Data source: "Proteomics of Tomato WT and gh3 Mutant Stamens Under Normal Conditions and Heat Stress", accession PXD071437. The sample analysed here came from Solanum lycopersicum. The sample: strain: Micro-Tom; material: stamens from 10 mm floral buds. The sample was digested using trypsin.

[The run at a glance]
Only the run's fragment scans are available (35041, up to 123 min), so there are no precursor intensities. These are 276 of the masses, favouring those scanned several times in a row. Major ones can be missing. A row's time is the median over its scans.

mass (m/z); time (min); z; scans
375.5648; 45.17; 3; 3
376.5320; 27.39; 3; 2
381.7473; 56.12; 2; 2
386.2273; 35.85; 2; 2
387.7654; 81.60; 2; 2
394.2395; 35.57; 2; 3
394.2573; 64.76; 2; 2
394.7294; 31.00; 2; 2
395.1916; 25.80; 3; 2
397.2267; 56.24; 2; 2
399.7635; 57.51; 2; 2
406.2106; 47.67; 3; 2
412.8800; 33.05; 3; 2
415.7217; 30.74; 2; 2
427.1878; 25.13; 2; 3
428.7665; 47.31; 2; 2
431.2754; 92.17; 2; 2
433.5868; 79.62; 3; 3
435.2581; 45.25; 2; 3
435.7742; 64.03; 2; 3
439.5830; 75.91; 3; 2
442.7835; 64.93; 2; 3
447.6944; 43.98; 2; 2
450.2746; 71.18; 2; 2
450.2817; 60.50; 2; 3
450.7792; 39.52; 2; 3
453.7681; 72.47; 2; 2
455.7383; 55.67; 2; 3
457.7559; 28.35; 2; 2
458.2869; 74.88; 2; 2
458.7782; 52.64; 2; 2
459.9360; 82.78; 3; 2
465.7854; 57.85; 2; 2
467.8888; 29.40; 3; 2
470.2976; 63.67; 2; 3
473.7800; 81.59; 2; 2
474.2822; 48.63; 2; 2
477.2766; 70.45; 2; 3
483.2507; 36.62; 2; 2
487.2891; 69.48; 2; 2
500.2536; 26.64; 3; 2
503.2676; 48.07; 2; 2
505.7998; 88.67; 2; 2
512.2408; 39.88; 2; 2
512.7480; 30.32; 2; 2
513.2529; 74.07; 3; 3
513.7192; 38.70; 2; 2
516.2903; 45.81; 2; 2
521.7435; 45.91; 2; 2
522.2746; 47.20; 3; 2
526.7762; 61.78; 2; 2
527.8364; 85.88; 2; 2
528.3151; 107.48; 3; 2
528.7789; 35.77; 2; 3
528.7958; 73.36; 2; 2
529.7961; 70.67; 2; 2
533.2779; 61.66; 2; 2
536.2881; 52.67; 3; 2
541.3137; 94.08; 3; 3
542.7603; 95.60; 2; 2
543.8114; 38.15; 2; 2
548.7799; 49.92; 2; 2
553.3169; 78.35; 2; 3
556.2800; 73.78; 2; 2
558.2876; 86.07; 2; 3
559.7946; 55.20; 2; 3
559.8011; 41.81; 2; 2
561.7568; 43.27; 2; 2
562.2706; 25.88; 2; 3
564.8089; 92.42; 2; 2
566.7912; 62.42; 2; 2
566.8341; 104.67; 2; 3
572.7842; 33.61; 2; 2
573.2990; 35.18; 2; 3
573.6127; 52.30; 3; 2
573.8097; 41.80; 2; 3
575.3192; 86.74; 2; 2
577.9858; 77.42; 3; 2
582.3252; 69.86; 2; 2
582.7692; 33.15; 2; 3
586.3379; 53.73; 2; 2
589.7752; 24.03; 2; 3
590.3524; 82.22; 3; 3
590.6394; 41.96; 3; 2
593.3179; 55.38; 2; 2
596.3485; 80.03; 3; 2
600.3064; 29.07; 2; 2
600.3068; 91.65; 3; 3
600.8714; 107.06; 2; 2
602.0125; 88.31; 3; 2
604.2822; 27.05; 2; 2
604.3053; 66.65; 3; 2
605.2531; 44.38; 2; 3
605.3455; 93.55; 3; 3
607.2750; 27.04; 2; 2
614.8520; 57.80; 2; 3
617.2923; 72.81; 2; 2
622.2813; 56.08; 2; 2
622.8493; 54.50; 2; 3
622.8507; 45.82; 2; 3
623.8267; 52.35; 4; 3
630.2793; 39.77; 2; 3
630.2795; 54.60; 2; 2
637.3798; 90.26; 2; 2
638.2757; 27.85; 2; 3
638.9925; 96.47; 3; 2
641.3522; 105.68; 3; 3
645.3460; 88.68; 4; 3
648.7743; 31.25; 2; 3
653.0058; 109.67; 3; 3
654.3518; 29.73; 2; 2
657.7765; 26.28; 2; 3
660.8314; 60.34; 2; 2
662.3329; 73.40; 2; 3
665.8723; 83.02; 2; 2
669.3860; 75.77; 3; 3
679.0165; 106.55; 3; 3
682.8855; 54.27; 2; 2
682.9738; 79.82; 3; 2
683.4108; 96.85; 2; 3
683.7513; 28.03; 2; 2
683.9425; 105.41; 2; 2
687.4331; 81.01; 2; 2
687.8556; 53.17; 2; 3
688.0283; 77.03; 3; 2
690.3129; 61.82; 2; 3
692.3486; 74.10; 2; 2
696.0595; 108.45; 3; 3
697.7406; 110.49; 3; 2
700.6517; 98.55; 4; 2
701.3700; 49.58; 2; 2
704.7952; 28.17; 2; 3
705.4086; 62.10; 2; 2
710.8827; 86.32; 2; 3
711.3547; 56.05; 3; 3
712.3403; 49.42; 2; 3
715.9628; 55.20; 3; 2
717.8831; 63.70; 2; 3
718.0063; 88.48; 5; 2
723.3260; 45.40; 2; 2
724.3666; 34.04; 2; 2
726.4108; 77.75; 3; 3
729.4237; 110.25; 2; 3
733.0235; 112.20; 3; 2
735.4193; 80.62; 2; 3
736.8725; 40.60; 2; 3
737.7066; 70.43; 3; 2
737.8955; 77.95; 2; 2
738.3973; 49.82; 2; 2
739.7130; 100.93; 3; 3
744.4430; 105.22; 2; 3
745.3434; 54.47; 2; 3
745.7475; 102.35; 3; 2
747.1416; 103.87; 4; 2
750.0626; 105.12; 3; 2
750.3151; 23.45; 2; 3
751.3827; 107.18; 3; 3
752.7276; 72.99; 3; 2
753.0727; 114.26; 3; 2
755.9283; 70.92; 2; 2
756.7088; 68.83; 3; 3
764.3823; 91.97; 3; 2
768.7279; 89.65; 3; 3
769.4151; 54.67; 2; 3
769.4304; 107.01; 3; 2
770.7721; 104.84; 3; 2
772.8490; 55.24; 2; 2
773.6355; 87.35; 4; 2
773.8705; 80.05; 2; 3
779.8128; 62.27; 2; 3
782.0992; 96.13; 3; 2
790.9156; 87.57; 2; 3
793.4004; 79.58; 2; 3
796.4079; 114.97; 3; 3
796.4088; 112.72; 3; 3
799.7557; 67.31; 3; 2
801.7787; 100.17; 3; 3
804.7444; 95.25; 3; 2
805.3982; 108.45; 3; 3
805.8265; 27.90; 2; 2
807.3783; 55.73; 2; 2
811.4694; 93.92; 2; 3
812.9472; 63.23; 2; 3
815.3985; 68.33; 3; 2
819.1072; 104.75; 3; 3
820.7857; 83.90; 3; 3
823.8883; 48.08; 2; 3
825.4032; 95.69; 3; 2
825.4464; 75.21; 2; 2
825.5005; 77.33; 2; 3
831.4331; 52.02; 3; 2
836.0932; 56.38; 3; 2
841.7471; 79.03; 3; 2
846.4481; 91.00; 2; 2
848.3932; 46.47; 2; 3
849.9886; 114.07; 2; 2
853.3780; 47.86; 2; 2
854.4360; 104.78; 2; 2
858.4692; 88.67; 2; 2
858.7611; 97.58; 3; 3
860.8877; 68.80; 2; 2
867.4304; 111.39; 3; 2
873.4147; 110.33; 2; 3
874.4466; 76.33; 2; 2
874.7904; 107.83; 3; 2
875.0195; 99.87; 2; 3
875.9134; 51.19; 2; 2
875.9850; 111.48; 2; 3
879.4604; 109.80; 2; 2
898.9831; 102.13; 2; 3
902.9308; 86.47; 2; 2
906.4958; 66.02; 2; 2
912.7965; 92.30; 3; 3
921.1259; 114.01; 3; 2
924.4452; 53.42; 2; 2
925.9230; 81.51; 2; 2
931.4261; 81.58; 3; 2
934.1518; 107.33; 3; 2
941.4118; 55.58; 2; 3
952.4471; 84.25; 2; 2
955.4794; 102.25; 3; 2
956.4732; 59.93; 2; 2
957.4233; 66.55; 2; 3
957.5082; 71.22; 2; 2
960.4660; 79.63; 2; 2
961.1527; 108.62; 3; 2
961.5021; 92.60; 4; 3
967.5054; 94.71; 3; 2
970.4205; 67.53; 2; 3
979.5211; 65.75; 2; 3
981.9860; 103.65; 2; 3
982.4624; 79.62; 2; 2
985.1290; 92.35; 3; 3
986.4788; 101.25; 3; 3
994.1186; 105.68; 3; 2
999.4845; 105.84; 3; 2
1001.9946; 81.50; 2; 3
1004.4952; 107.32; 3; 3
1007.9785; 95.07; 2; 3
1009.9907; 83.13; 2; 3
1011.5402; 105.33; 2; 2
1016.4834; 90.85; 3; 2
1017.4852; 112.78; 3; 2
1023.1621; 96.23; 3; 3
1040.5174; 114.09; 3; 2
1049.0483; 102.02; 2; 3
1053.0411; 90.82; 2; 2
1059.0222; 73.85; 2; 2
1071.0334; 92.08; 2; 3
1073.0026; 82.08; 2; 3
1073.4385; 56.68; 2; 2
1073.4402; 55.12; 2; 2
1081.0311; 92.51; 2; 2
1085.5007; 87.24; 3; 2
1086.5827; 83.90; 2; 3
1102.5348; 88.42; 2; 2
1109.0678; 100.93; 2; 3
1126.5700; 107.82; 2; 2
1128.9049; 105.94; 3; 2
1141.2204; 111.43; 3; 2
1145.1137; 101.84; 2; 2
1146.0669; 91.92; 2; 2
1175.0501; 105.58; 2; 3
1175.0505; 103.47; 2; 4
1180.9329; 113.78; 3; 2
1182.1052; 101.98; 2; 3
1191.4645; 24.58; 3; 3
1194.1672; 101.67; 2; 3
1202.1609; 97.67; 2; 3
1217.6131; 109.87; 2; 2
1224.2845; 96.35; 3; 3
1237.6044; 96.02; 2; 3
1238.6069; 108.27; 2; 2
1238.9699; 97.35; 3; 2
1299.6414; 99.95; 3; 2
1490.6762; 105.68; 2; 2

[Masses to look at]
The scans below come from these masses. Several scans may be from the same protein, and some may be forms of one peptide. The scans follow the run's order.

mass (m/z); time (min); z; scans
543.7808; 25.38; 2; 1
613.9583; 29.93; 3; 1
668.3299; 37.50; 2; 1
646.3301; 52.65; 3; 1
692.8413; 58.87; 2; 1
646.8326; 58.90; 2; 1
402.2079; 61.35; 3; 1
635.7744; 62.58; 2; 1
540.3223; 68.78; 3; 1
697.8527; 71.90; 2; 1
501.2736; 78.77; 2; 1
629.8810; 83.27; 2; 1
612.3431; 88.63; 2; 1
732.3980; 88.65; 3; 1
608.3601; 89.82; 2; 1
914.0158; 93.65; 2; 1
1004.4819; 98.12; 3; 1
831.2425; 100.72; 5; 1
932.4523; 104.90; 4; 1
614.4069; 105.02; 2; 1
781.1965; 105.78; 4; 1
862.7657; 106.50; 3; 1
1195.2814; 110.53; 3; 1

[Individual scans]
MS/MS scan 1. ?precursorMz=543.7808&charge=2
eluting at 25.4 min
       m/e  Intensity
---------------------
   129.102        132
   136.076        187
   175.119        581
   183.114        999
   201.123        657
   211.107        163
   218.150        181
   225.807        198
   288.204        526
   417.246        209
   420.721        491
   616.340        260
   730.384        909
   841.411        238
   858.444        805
Peptide call: EVQNAQEIR (99%)
Annotation: y1 175.12; a2 201.12; b2-H2O 211.11; y2 288.20; y3 417.25; y7-H2O²⁺ 420.72; y5 616.34; y6 730.38; y7-NH3 841.41; y7 858.44

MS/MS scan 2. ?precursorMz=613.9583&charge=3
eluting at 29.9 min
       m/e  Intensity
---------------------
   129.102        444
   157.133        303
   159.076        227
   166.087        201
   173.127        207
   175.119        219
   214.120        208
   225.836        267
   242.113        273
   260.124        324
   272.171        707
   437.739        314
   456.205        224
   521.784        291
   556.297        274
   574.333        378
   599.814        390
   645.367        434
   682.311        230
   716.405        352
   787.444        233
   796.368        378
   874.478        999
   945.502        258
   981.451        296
Peptide call: MEDREHPALAEEEKR (70%)
Annotation: y1 175.12; y7²⁺ 437.74; y9²⁺ 521.78; y7 874.48; y8 945.50

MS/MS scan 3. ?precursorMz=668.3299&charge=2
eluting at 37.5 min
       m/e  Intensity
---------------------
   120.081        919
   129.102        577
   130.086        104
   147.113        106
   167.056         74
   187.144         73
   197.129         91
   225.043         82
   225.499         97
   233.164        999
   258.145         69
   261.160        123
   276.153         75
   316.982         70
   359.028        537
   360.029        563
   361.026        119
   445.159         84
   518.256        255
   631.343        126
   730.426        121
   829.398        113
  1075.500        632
Peptide call: FISNNEINQEK (95%)
Annotation: imm F 120.08; y1-H2O 129.10; y1-NH3 130.09; y1 147.11; a2 233.16; y2-H2O 258.15; b2 261.16; y2 276.15; y4 518.26; y5 631.34; y9 1075.50

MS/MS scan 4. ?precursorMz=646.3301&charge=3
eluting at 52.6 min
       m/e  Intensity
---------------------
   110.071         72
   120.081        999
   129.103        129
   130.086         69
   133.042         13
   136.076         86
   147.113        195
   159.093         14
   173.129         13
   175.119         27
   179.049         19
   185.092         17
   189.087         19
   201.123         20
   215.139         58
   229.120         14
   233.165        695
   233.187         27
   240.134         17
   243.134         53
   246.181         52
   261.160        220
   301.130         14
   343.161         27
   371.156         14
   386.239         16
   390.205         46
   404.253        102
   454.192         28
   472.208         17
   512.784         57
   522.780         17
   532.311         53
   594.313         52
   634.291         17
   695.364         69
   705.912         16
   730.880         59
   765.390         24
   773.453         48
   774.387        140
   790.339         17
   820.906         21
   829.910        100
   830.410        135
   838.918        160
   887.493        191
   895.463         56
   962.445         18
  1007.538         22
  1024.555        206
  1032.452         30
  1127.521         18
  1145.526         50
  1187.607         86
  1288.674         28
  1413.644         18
Peptide call: no confident match

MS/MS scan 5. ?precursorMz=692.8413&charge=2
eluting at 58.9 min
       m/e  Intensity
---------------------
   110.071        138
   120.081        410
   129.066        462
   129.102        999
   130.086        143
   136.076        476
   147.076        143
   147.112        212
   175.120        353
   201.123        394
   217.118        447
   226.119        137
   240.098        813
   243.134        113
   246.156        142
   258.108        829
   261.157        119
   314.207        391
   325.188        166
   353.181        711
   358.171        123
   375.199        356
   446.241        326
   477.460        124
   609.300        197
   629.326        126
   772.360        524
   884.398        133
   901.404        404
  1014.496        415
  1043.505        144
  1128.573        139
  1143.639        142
Peptide call: EQLLEYYANNK (99%)
Annotation: y1-H2O 129.10; y1-NH3 130.09; imm Y 136.08; y1 147.11; b2-H2O 240.10; LE internal 243.13; b2 258.11; y2 261.16; b3-H2O 353.18; y3-NH3 358.17; y3 375.20; y4 446.24; y5 609.30; y6 772.36; y7 901.40; y8 1014.50

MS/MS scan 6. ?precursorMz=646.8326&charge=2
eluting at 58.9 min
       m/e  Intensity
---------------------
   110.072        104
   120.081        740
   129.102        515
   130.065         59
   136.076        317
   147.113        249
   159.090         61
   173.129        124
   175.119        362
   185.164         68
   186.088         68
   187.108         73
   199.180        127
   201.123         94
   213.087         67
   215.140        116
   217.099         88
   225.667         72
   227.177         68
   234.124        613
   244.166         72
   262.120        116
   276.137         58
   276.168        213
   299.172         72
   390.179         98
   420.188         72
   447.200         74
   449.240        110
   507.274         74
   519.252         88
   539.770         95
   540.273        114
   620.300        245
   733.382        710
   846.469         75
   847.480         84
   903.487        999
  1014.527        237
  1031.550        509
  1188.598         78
Peptide call: NFQGILTNETR (99%)
Annotation: imm F 120.08; y1 175.12; QG internal 186.09; IL-CO internal 199.18; LT internal 215.14; IL internal 227.18; a2 234.12; b2 262.12; FQ internal 276.14; y2 276.17; QGI internal 299.17; b3 390.18; b4 447.20; y9-H2O²⁺ 507.27; y4 519.25; y5 620.30; y6 733.38; y7 846.47; y8 903.49; y9-NH3 1014.53; y9 1031.55

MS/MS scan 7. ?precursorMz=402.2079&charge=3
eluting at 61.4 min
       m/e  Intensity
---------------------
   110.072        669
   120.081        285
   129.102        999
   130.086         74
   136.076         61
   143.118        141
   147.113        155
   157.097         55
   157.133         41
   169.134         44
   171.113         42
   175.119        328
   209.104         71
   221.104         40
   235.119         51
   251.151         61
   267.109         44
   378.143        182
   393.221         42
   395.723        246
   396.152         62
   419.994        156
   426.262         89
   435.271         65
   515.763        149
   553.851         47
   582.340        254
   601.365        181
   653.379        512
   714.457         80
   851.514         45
Peptide call: GVEEHAFFLR (99%)
Annotation: imm H 110.07; imm F 120.08; a2 129.10; b2 157.10; y1 175.12; HA internal 209.10; EH internal 267.11; EEH-H2O internal 378.14; y6²⁺ 395.72; EEH internal 396.15; y3 435.27; y4 582.34; y5 653.38

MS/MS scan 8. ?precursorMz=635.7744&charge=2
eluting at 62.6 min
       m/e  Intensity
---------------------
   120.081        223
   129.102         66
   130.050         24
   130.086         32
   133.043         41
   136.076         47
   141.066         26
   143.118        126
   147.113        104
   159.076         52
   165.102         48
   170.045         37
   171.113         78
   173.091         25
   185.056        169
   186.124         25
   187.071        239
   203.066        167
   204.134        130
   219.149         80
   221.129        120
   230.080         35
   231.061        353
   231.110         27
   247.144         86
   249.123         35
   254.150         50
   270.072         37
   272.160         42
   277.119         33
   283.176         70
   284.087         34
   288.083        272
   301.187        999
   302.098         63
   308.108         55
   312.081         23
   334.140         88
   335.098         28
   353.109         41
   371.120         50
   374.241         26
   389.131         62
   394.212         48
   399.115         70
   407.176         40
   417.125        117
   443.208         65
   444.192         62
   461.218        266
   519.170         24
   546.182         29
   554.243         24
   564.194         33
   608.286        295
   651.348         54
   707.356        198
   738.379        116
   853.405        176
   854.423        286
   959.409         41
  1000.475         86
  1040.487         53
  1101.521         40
Peptide call: unknown
Seems to contain ions of: GLTFDSGGYNLK, 2+, precursor 636.32. Ions: y1 147.11; b2 171.11; b3 272.16; y3 374.24; y6 651.35; y7 738.38; y8 853.41; y9 1000.48; y10 1101.52

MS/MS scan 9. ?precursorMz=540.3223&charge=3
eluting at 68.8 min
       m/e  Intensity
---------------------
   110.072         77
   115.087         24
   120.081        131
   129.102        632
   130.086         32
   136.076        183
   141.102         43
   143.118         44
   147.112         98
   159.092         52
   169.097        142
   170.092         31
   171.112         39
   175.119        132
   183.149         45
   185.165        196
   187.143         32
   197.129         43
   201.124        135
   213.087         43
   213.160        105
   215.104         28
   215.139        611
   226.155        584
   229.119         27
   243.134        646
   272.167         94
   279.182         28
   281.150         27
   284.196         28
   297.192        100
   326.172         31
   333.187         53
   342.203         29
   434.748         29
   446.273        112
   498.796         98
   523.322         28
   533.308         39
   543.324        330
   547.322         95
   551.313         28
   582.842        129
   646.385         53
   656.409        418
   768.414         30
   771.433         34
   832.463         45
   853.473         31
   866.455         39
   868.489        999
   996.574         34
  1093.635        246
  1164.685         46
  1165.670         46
Peptide call: IEIVAPKPDIPLSAR (99%)
Annotation: AP-CO internal 141.10; VA-CO internal 143.12; AP internal 169.10; VA internal 171.11; y1 175.12; IV-CO internal 185.17; LS internal 201.12; PD internal 213.09; IV internal 213.16; a2 215.14; PK internal 226.16; DI internal 229.12; b2 243.13; y5²⁺ 272.17; IVA internal 284.20; APK internal 297.19; PDI internal 326.17; y3 333.19; EIV internal 342.20; y8²⁺ 434.75; y4 446.27; y9²⁺ 498.80; y5 543.32; y10²⁺ 547.32; y11²⁺ 582.84; y6 656.41; y7 771.43; y8 868.49; y9 996.57; y10 1093.64

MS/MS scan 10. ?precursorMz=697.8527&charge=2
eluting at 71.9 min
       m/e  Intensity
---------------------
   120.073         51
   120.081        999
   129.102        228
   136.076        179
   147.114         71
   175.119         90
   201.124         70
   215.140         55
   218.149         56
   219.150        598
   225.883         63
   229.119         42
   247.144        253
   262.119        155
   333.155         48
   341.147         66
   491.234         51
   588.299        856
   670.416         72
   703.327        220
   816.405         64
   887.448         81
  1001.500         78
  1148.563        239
Peptide call: FVFNALDPNETK (50%); or FVFNAIDPNETK (50%)
The sequence fits with Ile and with Leu.
Annotation (best match): imm F 120.08; y1-H2O 129.10; y1 147.11; LD-CO internal 201.12; a2 219.15; LD internal 229.12; b2 247.14; FN internal 262.12; FNA internal 333.16; PNE internal 341.15; b4-NH3 491.23; y5 588.30; y6 703.33; y7 816.41; y8 887.45; y9 1001.50; y10 1148.56

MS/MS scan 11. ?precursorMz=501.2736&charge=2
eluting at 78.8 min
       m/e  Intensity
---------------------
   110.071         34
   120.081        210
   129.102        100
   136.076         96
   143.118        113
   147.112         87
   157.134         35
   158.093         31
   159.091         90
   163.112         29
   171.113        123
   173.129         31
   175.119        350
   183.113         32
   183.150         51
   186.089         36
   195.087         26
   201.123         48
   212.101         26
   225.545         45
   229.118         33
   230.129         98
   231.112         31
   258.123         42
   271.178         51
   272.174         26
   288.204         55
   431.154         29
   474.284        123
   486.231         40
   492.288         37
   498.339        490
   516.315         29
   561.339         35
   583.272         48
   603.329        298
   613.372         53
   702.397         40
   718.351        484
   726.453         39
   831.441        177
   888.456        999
Peptide call: IGIDEWLR (99%)
Annotation: a2 143.12; y1-NH3 158.09; imm W 159.09; b2 171.11; y1 175.12; ID-CO internal 201.12; ID internal 229.12; y2-NH3 271.18; y2 288.20; DEW internal 431.15; y3 474.28; y4 603.33; y5 718.35; y6 831.44; y7 888.46

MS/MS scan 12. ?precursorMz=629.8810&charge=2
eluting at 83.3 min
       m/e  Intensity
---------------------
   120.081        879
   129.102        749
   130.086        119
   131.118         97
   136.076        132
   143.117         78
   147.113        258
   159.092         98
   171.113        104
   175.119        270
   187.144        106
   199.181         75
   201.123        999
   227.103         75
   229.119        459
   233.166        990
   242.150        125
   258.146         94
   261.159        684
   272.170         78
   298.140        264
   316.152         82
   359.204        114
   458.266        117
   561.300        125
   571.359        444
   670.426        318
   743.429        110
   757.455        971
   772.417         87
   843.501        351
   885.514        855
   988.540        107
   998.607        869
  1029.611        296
Peptide call: FLLQSVIVSPR (99%)
Annotation: imm F 120.08; y1 175.12; a2 233.17; LQ internal 242.15; b2 261.16; y2 272.17; y3 359.20; y4 458.27; y5 571.36; y6 670.43; y7 757.46; y8 885.51; y9 998.61

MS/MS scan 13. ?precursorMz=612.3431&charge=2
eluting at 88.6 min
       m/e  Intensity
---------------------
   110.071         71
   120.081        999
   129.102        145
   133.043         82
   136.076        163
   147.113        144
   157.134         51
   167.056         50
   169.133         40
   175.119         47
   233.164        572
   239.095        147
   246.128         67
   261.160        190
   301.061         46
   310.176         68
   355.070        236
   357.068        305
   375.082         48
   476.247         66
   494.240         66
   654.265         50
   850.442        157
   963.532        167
Peptide call: FLLFNLNTNK (99%)
Annotation: imm F 120.08; y1-H2O 129.10; y1 147.11; a2 233.16; b2 261.16; y4 476.25; y7 850.44; b8 963.53

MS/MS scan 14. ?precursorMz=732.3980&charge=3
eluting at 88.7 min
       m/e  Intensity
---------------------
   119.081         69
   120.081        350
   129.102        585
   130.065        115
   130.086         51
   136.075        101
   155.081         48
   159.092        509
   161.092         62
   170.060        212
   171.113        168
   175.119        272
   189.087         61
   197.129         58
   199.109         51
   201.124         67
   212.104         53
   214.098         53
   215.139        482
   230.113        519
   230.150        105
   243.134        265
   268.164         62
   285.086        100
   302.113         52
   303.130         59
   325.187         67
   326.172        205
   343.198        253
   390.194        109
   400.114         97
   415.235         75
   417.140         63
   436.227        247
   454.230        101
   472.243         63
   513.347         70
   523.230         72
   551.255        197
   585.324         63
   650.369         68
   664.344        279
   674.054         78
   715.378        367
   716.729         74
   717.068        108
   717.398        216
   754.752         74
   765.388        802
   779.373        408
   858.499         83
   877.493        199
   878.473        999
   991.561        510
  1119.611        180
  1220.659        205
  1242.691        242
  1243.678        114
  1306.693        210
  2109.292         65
Peptide call: unassigned

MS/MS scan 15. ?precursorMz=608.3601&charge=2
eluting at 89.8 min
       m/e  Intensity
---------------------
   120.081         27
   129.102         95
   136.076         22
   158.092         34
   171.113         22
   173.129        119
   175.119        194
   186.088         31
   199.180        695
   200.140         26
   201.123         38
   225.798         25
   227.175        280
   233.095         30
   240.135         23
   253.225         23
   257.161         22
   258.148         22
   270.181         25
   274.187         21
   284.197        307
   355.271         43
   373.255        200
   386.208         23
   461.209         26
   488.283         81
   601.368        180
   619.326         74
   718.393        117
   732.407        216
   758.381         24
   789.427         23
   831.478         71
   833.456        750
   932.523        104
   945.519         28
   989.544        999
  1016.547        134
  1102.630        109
Peptide call: LLGVTMLDVVR (99%)
Annotation: y1-NH3 158.09; LG internal 171.11; VT-CO internal 173.13; y1 175.12; a2 199.18; VT internal 201.12; b2 227.18; TM internal 233.10; y2-NH3 257.16; LGV internal 270.18; y2 274.19; b3 284.20; y3 373.26; TMLD internal 461.21; y4 488.28; y5 601.37; y6 732.41; y7 833.46; y8 932.52; y9 989.54; y10 1102.63

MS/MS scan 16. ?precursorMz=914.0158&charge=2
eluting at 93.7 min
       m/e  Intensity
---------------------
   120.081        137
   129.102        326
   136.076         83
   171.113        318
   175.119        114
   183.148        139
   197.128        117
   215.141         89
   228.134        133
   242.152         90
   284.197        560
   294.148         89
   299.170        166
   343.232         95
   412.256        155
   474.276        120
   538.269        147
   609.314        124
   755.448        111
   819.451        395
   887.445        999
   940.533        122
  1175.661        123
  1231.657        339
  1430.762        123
Peptide call: VAILGAAGGIGQPLAMLM[Oxidation]K (85%)
Annotation: y1-H2O 129.10; b2 171.11; GGI internal 228.13; LGA internal 242.15; b3 284.20; y2 294.15; IGQ internal 299.17; y3-CH4SO 343.23; y4-CH4SO 474.28; y4 538.27; y5 609.31; y7-CH4SO 755.45; y7 819.45; y9-CH4SO 940.53; y12 1231.66; y15 1430.76

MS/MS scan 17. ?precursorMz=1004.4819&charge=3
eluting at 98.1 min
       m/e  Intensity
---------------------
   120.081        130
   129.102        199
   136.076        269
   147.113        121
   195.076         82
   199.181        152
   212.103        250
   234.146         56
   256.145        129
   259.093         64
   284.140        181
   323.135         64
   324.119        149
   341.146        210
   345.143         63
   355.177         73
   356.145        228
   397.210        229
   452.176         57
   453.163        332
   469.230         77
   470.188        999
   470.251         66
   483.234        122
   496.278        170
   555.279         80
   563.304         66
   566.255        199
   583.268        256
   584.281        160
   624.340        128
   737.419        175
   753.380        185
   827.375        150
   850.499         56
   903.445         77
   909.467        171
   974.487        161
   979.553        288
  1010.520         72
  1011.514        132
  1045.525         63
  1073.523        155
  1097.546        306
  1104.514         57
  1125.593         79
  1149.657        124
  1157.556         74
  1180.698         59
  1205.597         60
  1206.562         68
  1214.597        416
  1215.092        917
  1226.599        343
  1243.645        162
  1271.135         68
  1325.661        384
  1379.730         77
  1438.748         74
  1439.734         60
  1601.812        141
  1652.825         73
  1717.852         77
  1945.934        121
Peptide call: not identified

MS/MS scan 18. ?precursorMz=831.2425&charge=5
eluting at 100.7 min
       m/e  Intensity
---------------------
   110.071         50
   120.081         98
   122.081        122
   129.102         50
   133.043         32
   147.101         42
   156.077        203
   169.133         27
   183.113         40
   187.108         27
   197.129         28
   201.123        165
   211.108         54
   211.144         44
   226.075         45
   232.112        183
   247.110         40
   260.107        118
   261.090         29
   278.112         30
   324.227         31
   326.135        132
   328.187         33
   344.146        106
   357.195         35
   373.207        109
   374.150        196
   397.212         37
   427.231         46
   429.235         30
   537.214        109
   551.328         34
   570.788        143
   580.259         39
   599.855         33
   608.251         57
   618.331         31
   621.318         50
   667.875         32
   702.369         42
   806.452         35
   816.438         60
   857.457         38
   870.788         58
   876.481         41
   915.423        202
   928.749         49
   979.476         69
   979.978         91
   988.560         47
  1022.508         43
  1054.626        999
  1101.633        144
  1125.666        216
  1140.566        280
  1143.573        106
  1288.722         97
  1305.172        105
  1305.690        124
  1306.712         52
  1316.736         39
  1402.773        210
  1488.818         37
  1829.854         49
Peptide call: EVDVPVVGGHAGVTILPLLSQIKPPC[Carbamidomethyl]SFTPAETEHLTSR (60%)
Annotation: imm H 110.07; imm F 120.08; imm C(cam) 133.04; a2 201.12; b2-H2O 211.11; ILP internal 324.23; b3-H2O 326.14; b3 344.15; y10²⁺ 570.79; y11²⁺ 621.32; y16²⁺ 915.42; y17²⁺ 979.48; y17²⁺ iso1 979.98; y10 1140.57; y20²⁺ 1143.57; y23²⁺ 1305.17; y16 1829.85

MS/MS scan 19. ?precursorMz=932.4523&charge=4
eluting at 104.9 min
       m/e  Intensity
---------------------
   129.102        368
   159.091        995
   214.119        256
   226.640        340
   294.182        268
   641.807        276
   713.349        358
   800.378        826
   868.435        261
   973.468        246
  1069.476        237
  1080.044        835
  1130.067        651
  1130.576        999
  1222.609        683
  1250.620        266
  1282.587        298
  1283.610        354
Peptide call: not identified

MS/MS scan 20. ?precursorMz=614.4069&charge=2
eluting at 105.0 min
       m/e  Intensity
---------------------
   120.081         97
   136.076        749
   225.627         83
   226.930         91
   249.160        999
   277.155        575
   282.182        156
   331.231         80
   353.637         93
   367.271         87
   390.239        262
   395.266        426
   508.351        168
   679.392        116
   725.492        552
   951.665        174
Peptide call: YILLPALIIAK (90%)
Annotation: imm Y 136.08; a2 249.16; b2 277.16; LPA internal 282.18; y3 331.23; b3 390.24; LLPA internal 395.27; PALII internal 508.35; y7 725.49; y9 951.67

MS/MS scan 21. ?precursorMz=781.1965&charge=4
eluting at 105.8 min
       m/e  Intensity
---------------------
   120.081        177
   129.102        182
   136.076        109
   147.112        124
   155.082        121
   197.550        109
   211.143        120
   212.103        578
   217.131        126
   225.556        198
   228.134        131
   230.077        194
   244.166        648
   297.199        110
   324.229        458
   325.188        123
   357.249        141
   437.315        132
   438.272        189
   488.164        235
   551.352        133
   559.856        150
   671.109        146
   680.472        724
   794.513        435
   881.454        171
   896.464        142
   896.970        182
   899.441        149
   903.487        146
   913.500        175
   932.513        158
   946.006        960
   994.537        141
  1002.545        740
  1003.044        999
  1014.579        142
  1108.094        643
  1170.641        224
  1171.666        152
Peptide call: NDEELGKLLSGVTIAHGGVLPNINPILLPK (90%)
Annotation: y1-H2O 129.10; y1 147.11; LP internal 211.14; PN internal 212.10; NI internal 228.13; b2 230.08; y2 244.17; PIL internal 324.23; LPN internal 325.19; y3 357.25; PILL internal 437.32; LPNI internal 438.27; b4 488.16; y10²⁺ 559.86; y6 680.47; y7 794.51; b18²⁺ 896.46; b18²⁺ iso1 896.97; b8 899.44; b19²⁺ 946.01; b9-H2O 994.54; b20²⁺ 1002.55; b20²⁺ iso1 1003.04; b22²⁺ 1108.09

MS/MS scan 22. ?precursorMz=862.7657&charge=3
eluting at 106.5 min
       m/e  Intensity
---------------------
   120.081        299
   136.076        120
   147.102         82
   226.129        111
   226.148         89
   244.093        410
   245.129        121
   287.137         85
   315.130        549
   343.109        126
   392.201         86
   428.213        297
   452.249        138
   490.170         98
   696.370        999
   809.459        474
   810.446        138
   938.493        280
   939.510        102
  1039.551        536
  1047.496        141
Peptide call: GDAAIIQC[Carbamidomethyl]AFVSSQVTELPFFASK (90%)
Annotation: imm F 120.08; b3 244.09; PF internal 245.13; a4 287.14; b4 315.13; b5 428.21; y4 452.25; y6 696.37; y7 809.46; y8 938.49; y9 1039.55; b10 1047.50

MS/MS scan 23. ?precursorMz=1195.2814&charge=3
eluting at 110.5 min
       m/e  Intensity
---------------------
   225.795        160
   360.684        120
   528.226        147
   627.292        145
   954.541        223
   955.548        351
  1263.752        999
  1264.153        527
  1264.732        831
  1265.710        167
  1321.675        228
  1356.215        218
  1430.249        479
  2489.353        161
Peptide call: VPSVEDVFAIGDC[Carbamidomethyl]AGFLEQTGKPVLPALAQVAER (60%)
Annotation: b6 627.29; y9 954.54; y12 1263.75; y24²⁺ 1264.15; y26²⁺ 1356.22

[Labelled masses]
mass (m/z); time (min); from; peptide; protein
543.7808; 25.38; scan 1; EVQNAQEIR; Internal alternative NAD(P)H-ubiquinone oxidoreductase A1, mitochondrial (A0A3Q7FR75)
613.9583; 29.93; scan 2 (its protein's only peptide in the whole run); MEDREHPALAEEEKR (uncertain); RNase H type-1 domain-containing protein (A0A3Q7IE99), if the peptide is right (rests on one peptide)
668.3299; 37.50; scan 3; FISNNEINQEK; TIC214
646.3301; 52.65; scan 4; not assigned; -
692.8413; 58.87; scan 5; EQLLEYYANNK; ubiquitinyl hydrolase 1 (A0A3Q7EQT7)
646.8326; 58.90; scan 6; NFQGILTNETR; ubiquitinyl hydrolase 1 (A0A3Q7EQT7)
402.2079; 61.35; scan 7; GVEEHAFFLR; Internal alternative NAD(P)H-ubiquinone oxidoreductase A1, mitochondrial (A0A3Q7FR75)
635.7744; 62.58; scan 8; not assigned; -
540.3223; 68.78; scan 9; IEIVAPKPDIPLSAR; RRM domain-containing protein (A0A3Q7FXN7)
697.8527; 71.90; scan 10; FVFNALDPNETK (I or L uncertain); TIC214
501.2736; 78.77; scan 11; IGIDEWLR; Internal alternative NAD(P)H-ubiquinone oxidoreductase A1, mitochondrial (A0A3Q7FR75)
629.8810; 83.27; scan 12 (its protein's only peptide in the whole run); FLLQSVIVSPR; MSP domain-containing protein (A0A3Q7F490) (rests on one peptide)
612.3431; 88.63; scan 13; FLLFNLNTNK; TIC214
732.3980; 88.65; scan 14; not assigned; -
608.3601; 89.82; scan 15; LLGVTMLDVVR; Malate dehydrogenase (A0A3Q7EZ95)
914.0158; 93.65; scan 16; VAILGAAGGIGQPLAMLM[Oxidation]K; Malate dehydrogenase (A0A3Q7EZ95)
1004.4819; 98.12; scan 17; not assigned; -
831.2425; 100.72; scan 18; EVDVPVVGGHAGVTILPLLSQIKPPC[Carbamidomethyl]SFTPAETEHLTSR (uncertain); Malate dehydrogenase (A0A3Q7EZ95), if the peptide is right
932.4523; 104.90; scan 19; not assigned; -
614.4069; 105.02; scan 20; YILLPALIIAK; TIC214
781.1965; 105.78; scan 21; NDEELGKLLSGVTIAHGGVLPNINPILLPK; Histone H2A (A0A3Q7ITW6)
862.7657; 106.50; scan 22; GDAAIIQC[Carbamidomethyl]AFVSSQVTELPFFASK; Malate dehydrogenase (A0A3Q7EZ95)
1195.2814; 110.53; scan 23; VPSVEDVFAIGDC[Carbamidomethyl]AGFLEQTGKPVLPALAQVAER (uncertain); Internal alternative NAD(P)H-ubiquinone oxidoreductase A1, mitochondrial (A0A3Q7FR75), if the peptide is right

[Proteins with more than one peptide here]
- Scans 1, 7 and 11: 3 peptides of Internal alternative NAD(P)H-ubiquinone oxidoreductase A1, mitochondrial (LOC101258913, A0A3Q7FR75). These scans cover residues 236-254 and 399-406 of its 547 residues. Scan 23 may belong here too.
- Scans 3, 10, 13 and 20: 4 peptides of Protein TIC 214 (TIC214, Q2MI42). These scans cover residues 629-640, 842-852, 1175-1185 and 1550-1559 of its 1891 residues.
- Scans 5 and 6: 2 peptides of ubiquitinyl hydrolase 1 (LOC101250454, A0A3Q7EQT7). These scans cover residues 49-59 and 170-180 of its 366 residues.
- Scans 15, 16 and 22: 3 peptides of Malate dehydrogenase (LOC101249428, A0A3Q7EZ95). These scans cover residues 43-61, 182-192 and 284-307 of its 352 residues. Scan 18 may belong here too.